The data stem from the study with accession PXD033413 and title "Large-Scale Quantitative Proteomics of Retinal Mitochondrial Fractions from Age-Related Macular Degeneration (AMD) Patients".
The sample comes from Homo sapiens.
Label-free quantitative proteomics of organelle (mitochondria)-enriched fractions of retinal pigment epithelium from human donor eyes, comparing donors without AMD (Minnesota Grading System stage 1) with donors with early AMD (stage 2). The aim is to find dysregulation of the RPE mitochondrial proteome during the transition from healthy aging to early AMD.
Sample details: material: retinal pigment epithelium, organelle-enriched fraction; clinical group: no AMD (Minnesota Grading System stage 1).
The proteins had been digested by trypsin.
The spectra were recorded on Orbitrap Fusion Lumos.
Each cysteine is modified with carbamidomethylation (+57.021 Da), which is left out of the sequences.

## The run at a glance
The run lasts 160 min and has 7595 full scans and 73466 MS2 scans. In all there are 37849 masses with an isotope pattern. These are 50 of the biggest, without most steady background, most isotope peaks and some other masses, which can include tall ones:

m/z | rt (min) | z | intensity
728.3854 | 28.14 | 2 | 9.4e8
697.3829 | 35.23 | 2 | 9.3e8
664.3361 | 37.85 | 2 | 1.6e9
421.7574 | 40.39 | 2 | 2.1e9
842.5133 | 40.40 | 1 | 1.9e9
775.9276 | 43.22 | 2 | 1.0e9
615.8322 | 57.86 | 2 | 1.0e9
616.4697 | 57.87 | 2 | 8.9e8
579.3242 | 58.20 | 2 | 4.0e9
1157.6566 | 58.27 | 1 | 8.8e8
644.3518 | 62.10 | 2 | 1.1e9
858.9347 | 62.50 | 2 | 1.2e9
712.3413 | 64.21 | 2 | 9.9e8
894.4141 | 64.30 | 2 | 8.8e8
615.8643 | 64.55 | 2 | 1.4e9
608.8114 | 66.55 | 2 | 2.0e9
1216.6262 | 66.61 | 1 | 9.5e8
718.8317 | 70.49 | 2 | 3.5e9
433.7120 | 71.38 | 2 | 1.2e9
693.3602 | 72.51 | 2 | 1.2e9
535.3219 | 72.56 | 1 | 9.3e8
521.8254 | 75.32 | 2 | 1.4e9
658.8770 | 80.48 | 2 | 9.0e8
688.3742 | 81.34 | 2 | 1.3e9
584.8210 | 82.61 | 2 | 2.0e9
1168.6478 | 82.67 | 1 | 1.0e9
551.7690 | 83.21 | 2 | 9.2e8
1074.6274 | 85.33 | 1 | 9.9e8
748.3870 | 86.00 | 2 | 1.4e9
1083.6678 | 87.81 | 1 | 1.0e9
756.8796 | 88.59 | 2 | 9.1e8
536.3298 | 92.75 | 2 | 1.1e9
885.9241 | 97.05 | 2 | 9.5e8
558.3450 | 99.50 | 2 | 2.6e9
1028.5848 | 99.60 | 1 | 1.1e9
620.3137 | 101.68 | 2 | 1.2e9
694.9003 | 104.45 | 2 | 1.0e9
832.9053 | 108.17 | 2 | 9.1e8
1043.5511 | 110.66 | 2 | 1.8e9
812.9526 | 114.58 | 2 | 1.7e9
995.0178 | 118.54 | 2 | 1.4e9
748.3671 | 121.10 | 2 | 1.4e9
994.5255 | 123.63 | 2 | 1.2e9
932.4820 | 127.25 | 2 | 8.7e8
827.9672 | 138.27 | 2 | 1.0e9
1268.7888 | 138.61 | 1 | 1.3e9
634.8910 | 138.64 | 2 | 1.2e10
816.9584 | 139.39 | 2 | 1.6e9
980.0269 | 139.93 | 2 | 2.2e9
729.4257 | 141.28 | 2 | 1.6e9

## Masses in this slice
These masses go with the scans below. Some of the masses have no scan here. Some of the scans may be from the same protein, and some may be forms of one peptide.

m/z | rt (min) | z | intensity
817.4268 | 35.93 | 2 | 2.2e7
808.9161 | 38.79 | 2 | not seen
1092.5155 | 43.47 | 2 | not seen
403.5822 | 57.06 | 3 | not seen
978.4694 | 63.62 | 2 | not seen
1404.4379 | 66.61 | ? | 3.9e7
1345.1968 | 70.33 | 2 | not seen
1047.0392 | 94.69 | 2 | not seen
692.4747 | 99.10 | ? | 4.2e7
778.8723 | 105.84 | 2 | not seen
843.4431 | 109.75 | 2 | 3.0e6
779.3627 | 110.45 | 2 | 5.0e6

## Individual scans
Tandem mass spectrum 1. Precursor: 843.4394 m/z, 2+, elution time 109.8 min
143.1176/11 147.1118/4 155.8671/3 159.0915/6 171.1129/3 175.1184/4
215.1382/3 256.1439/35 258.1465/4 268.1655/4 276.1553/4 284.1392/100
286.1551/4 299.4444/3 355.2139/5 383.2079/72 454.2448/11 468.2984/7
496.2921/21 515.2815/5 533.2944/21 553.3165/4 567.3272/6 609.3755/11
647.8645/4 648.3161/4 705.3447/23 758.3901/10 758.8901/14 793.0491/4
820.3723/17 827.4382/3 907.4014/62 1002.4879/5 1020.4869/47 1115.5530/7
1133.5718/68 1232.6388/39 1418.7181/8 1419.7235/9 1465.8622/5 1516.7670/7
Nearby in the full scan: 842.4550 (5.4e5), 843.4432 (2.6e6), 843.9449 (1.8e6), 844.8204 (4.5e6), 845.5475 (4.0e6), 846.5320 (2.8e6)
Peptide candidates: {"AVPWVILSDGDGTVEK": "confident"}
Protein: Soluble calcium-activated nucleotidase 1 (CANT1, Q8WVQ1)
Peak identities: a2 143.12; y1 147.11; W immonium 159.09; b2 171.11; PW-CO internal 256.14; y2-H2O 258.15; b3 268.17; y2 276.16; PW internal 284.14; WV internal 286.16; VPW internal 383.21; b4 454.24; PWVI internal 496.29; y5-H2O 515.28; y5 533.29; b5 553.32; PWVIL internal 609.38; y6 648.32; y7 705.34; y14(2+) 758.39; y14(2+) isotope 758.89; y8 820.37; y9 907.40; y10 1020.49; y11-H2O 1115.55; y11 1133.57; y12 1232.64; y13 1418.72; y13 isotope 1419.72

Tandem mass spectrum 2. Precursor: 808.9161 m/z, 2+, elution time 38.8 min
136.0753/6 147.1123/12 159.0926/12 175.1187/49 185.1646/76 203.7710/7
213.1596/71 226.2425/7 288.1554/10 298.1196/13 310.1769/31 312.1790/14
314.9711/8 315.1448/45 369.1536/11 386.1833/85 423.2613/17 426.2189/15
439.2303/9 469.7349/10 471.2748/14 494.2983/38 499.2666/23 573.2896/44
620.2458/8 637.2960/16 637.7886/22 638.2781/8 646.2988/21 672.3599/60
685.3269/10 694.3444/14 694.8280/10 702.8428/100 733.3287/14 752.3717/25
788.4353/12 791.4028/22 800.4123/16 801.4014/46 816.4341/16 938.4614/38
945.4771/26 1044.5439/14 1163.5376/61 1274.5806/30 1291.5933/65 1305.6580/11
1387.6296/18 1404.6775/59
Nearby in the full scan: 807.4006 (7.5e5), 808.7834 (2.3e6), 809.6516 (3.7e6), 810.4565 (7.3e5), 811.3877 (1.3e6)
Peptide candidates: {"IVLQN(-nh3)GAHEVFNHR": "likely"}
Protein: Quinone oxidoreductase (CRYZ, Q08257), if the peptide is right
Peak identities: y1 175.12; a2 185.16; b2 213.16; y2 312.18; y3 426.22; y7(2+) 469.73; y4 573.29; y11-H2O(2+) 637.30; y11-NH3(2+) 637.79; y11(2+) 646.30; y5 672.36; y12(2+) 702.84; y13(2+) 752.37; precursor-NH3(2+) 800.41; y6 801.40; b8 816.43; y7 938.46; b9 945.48; b10 1044.54; y10 1163.54; y11-NH3 1274.58; y11 1291.59; b12 1305.66; y12 1404.68

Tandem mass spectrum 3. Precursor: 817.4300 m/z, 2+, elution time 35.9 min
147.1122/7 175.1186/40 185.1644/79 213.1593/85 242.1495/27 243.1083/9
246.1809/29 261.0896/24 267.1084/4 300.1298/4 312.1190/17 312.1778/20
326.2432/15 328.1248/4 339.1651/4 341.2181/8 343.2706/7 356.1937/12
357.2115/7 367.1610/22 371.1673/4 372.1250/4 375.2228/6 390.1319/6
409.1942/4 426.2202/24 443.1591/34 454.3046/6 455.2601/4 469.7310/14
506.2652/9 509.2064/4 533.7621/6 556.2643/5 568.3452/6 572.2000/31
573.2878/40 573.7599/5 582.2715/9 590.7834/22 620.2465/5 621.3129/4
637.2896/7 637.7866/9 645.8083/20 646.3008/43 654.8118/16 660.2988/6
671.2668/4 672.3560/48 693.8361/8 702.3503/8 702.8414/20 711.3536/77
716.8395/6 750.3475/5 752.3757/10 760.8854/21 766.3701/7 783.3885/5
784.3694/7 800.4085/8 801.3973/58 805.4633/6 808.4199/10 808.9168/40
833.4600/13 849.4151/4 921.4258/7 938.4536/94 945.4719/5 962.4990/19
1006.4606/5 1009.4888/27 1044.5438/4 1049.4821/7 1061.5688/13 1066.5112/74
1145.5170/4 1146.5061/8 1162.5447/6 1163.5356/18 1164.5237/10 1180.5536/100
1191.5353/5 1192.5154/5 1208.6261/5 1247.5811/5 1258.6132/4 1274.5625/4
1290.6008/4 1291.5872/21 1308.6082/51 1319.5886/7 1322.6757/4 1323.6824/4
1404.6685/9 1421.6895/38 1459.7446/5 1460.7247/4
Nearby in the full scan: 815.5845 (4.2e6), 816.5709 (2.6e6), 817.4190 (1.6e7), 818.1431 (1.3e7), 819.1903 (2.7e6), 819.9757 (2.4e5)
Peptide candidates: {"IVLQNGAHEVFNHR": "confident"}
Protein: Quinone oxidoreductase (CRYZ, Q08257)
Peak identities: y1 175.12; a2 185.16; b2 213.16; LQ internal 242.15; QN internal 243.11; HE internal 267.11; QNG internal 300.13; y2 312.18; b3 326.24; VLQ internal 341.22; LQN internal 356.19; QNGA internal 371.17; y3-NH3 409.19; y3 426.22; b4 454.30; VLQN internal 455.26; y7(2+) 469.73; y9(2+) 533.76; y4-NH3 556.26; b5 568.35; y4 573.29; y10-NH3(2+) 582.27; y10(2+) 590.78; y11-H2O(2+) 645.81; y11-NH3(2+) 646.30; y11(2+) 654.81; y5 672.36; y12-H2O(2+) 702.35; y12-NH3(2+) 702.84; y12(2+) 711.35; y13-NH3(2+) 752.38; y13(2+) 760.89; y6-H2O 783.39; y6-NH3 784.37; y6 801.40; a8 805.46; precursor-H2O(2+) 808.42; precursor-NH3(2+) 808.92; b8 833.46; y7-NH3 921.43; y7 938.45; b9-NH3 945.47; b9 962.50; y8 1009.49; b10-NH3 1044.54; y9-NH3 1049.48; b10 1061.57; y9 1066.51; y10-H2O 1162.54; y10-NH3 1163.54; y10 1180.55; b11 1208.63; y11-H2O 1290.60; y11-NH3 1291.59; y11 1308.61; b12 1322.68; b12 isotope 1323.68; y12-NH3 1404.67; y12 1421.69; b13 1459.74

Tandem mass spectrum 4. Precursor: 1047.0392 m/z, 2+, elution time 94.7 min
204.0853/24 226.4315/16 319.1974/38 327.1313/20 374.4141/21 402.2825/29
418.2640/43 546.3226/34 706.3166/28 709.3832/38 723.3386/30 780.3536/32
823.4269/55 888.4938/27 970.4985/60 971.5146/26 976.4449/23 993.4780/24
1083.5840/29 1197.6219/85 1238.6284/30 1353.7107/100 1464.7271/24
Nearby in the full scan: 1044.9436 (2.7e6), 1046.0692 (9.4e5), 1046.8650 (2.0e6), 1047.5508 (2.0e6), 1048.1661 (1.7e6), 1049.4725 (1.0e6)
Peptide candidates: {"LGVNNNQGVNIFNYQVATK": "confident"}
Protein: Rabankyrin-5 (ANKFY1, Q9P2R3)
Peak identities: y3 319.20; y4 418.26; y5 546.32; y6 709.38; b7-NH3 723.34; b8-NH3 780.35; y7 823.43; y8 970.50; b10-NH3 993.48; y9 1083.58; y10 1197.62; y12 1353.71

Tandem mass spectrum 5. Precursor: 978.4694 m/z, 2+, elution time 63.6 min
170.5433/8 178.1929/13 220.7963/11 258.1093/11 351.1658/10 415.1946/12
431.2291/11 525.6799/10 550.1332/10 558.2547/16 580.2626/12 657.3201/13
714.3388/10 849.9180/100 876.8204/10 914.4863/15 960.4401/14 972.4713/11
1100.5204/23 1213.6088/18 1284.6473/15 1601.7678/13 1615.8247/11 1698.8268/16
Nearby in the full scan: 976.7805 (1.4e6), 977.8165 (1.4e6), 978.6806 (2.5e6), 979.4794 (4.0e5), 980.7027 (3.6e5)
Peptide candidates: {"EQPPGYAIDTVQVN(-nh3)GQEK": "unlikely", "EQPPGYAIDTVQVNGQ(-nh3)EK": "unlikely"}
These differ only in where the modification sits.
Protein: Mitochondrial Rho GTPase 2 (RHOT2, Q8IXI1), if the peptide is right
Peak identities for the leading candidate: b2 258.11; PPGY internal 415.19; y5 558.25; y6 657.32; y16(2+) 849.92; y10 1100.52; y11 1213.61; y12 1284.65; y15 1601.77; y16 1698.83

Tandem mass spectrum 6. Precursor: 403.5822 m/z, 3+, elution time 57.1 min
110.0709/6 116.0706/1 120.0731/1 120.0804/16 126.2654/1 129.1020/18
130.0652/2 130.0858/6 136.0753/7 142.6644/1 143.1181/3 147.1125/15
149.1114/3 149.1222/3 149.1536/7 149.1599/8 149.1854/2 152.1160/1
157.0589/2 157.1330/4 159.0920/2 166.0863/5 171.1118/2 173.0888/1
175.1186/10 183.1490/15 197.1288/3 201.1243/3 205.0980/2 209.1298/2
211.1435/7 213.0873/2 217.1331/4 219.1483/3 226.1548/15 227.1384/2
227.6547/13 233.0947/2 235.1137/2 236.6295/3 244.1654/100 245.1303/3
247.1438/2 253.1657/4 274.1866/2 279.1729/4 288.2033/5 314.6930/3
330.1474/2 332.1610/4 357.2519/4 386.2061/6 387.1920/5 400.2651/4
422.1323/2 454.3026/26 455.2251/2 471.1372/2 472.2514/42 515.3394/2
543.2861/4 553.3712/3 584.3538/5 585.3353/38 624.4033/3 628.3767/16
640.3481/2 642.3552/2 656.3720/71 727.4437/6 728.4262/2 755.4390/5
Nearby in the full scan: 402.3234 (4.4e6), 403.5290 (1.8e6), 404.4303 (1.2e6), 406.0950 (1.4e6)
Peptide candidates: {"LRSDIAVPIPK": "confident"}
Protein: Quinone oxidoreductase (CRYZ, Q08257)
Peak identities: y1-H2O 129.10; y1-NH3 130.09; AV-CO internal 143.12; y1 147.11; AV internal 171.11; PI-CO internal 183.15; VP internal 197.13; PI internal 211.14; y2-H2O 226.15; y2-NH3 227.14; y4(2+) 227.65; b4(2+) 236.63; y2 244.17; b2-NH3 253.17; y3 357.25; y4 454.30; b4-NH3 455.23; b4 472.25; y5 553.37; b5 585.34; y6 624.40; a6 628.38; b6 656.37; a7 727.44; b7 755.44

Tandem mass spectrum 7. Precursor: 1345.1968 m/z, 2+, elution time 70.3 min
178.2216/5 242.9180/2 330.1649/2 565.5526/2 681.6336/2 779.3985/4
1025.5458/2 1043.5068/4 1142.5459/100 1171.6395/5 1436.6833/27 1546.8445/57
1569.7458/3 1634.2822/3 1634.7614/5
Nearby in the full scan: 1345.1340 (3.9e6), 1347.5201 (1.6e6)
Peptide candidates: not identified

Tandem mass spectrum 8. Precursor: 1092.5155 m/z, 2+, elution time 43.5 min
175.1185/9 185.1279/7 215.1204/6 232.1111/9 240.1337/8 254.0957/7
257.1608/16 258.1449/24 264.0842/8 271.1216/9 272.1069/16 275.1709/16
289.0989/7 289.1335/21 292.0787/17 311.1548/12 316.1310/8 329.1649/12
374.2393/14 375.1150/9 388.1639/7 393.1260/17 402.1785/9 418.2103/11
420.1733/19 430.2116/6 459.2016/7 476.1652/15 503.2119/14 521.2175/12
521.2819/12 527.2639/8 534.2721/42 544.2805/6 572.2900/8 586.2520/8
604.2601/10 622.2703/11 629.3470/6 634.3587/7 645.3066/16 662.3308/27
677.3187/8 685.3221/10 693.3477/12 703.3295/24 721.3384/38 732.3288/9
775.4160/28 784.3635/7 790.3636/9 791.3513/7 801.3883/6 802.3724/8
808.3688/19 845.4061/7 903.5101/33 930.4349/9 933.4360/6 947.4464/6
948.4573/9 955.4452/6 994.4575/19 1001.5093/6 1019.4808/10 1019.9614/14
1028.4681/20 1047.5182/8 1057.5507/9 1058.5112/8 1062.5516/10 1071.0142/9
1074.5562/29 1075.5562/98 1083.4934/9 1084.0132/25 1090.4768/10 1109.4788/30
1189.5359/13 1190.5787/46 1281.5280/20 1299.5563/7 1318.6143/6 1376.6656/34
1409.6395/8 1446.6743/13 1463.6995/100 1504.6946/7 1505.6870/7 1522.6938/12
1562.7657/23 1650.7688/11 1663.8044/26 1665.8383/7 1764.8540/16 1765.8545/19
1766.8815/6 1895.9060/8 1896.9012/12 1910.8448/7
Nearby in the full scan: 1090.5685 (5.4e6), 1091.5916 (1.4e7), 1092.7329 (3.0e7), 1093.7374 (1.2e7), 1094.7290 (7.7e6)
Peptide candidates: {"KCMTTVSWDGDKLQCVQK": "confident"}
Protein: Retinol-binding protein 1 (RBP1, P09455)
Peak identities: y2-H2O 257.16; y2-NH3 258.14; CM-CO internal 264.08; b2-H2O 271.12; b2-NH3 272.11; y2 275.17; QC internal 289.10; b2 289.13; CM internal 292.08; y3 374.24; CMT-H2O internal 375.12; QCV internal 388.16; CMT internal 393.13; LQC internal 402.18; b3 420.17; b4-H2O 503.21; b4 521.22; y4 534.27; b5-H2O 604.26; b5 622.27; y5-NH3 645.31; y5 662.33; a6 693.35; b6-H2O 703.33; b6 721.34; y6 775.42; b7-H2O 790.36; b7-NH3 791.35; b7 808.37; y7 903.51; y16(2+) 948.46; b16(2+) 955.45; b8 994.46; y8-NH3 1001.51; y17-NH3(2+) 1019.96; y17(2+) 1028.47; y9-H2O 1057.55; y9 1075.56; precursor-NH3(2+) 1084.01; b9 1109.48; y10 1190.58; b11 1281.53; y11 1376.67; b12 1409.64; y12-NH3 1446.67; y12 1463.70; b13-H2O 1504.69; b13-NH3 1505.69; b13 1522.69; y13 1562.77; b14 1650.77; y14 1663.80; y15 1764.85; y15 isotope 1765.85; y16 1895.91; y16 isotope 1896.90

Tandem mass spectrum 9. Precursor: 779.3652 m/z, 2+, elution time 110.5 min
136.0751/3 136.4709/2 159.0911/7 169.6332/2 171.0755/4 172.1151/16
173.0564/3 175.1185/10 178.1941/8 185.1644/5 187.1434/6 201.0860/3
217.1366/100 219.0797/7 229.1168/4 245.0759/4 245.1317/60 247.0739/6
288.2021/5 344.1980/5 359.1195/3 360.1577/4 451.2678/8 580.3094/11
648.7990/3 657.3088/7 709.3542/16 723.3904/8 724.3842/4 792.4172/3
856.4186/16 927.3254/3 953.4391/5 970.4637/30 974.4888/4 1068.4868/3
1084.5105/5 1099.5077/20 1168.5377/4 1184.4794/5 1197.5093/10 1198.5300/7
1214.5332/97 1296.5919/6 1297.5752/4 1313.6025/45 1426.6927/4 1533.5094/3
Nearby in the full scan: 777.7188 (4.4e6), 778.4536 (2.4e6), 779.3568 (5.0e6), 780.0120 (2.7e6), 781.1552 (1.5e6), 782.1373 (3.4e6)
Peptide candidates: {"MLVN(deam)ENFEEYLR": "confident"}
Protein: Retinol-binding protein 1 (RBP1, P09455)
Peak identities: Y immonium 136.08; y1 175.12; a2 217.14; N(deam)E internal 245.08; b2 245.13; y2 288.20; b3 344.20; N(deam)EN internal 359.12; y3 451.27; y4 580.31; y10-NH3(2+) 648.80; y10(2+) 657.31; y5 709.35; y6 856.42; y7-NH3 953.44; y7 970.46; y8 1099.51; y9-NH3 1197.51; y9 1214.53; y10-NH3 1296.59; y10 1313.60; y11 1426.69

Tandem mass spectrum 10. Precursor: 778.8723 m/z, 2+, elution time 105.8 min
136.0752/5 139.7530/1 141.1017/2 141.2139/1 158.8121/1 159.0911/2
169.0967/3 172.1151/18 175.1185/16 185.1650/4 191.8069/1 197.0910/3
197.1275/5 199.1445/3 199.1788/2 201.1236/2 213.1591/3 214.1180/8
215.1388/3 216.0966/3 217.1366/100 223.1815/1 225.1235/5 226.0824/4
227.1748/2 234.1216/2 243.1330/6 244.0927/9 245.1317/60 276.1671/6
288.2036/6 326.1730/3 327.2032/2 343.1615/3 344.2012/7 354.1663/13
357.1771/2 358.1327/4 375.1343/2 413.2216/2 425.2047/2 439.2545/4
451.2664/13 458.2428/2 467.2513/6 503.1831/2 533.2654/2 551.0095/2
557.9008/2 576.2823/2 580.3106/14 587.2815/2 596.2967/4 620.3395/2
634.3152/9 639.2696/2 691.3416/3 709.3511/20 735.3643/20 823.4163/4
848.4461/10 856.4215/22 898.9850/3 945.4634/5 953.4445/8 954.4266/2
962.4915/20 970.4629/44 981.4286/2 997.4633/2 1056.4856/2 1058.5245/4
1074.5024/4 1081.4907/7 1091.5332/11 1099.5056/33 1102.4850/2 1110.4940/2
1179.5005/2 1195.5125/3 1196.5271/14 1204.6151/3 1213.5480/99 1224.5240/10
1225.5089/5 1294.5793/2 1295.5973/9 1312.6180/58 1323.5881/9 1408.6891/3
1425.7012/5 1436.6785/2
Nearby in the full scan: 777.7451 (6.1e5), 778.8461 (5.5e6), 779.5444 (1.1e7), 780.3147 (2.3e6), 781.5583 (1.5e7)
Relative to scan 9, the neutral mass is about 0.99 Da lighter. Shared peaks include scan 9's y1, y2, y3, y4, y5, y6, y7 and y8. Shifted by that mass: scan 9's y9 to 1213.55, y10 to 1312.62, y11 to 1425.70.
Peptide candidates: {"MLVNENFEEYLR": "confident"}
Protein: Retinol-binding protein 1 (RBP1, P09455)
Peak identities: Y immonium 136.08; y1 175.12; LV-CO internal 185.17; LV internal 213.16; VN internal 214.12; NE-CO internal 216.10; a2 217.14; NE-H2O internal 226.08; NE internal 244.09; b2 245.13; y2 288.20; LVN internal 327.20; VNE internal 343.16; b3 344.20; NEN internal 358.13; y3 451.27; b4 458.24; y4 580.31; b5 587.28; y5-H2O 691.34; y5 709.35; y6 856.42; y7-NH3 953.44; y7 970.46; y8-H2O 1081.49; y8 1099.51; y9-NH3 1196.53; y9 1213.55; y10-NH3 1295.60; y10 1312.62; y11 1425.70

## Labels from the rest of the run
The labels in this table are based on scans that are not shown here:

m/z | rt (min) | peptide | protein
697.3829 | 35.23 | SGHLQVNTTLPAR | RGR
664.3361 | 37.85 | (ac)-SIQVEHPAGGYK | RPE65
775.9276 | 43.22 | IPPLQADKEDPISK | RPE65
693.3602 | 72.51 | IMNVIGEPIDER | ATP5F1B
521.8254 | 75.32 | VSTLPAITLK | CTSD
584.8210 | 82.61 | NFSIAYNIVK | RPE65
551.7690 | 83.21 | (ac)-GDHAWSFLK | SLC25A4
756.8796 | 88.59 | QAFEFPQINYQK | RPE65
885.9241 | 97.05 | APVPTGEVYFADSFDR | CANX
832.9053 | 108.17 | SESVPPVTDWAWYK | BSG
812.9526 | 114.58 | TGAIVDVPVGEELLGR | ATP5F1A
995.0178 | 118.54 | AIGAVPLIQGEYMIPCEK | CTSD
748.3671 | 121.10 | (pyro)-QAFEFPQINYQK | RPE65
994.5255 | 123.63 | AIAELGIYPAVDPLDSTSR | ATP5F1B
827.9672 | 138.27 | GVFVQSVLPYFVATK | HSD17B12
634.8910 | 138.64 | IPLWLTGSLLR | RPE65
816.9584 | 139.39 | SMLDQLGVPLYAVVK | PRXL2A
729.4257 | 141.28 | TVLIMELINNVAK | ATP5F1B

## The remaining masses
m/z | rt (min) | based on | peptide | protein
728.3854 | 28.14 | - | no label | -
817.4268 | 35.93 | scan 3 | IVLQNGAHEVFNHR | CRYZ
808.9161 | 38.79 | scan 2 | IVLQN(-nh3)GAHEVFNHR (uncertain) | CRYZ, if the peptide is right
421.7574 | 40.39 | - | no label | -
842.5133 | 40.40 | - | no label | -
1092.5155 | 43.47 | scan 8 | KCMTTVSWDGDKLQCVQK | RBP1
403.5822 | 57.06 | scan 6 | LRSDIAVPIPK | CRYZ
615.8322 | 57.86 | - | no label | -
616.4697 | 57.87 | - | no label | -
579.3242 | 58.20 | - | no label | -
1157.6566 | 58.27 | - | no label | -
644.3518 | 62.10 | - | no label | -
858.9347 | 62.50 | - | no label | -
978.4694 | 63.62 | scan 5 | EQPPGYAIDTVQVN(-nh3)GQEK (only a guess) | RHOT2, if the peptide is right
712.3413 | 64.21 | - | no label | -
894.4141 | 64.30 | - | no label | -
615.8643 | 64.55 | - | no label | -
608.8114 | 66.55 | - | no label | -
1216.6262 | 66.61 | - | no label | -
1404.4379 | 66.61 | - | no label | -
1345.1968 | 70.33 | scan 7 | no label | -
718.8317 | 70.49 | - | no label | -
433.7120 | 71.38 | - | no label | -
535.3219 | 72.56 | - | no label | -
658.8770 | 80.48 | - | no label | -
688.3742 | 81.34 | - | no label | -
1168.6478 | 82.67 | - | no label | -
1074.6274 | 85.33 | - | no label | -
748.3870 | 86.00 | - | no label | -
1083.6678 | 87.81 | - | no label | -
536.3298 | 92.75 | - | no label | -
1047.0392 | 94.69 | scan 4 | LGVNNNQGVNIFNYQVATK | ANKFY1
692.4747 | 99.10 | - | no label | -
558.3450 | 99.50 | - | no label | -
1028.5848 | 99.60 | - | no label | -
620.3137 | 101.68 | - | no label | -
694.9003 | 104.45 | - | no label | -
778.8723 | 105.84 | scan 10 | MLVNENFEEYLR | RBP1
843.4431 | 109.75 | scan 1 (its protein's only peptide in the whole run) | AVPWVILSDGDGTVEK | CANT1 (rests on one peptide)
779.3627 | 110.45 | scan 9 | MLVN(deam)ENFEEYLR | RBP1
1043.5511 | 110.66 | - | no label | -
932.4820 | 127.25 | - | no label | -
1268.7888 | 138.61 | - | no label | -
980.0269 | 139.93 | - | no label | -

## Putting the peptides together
- Scans 3 and 6: 2 peptides of Quinone oxidoreductase (CRYZ, Q08257). These scans cover residues 24-34 and 188-201 of its 329 residues. Scan 2 may belong here too.
- Scans 8, 9 and 10: 2 peptides of Retinol-binding protein 1 (RBP1, P09455). These scans cover residues 11-22 and 82-99 of its 135 residues.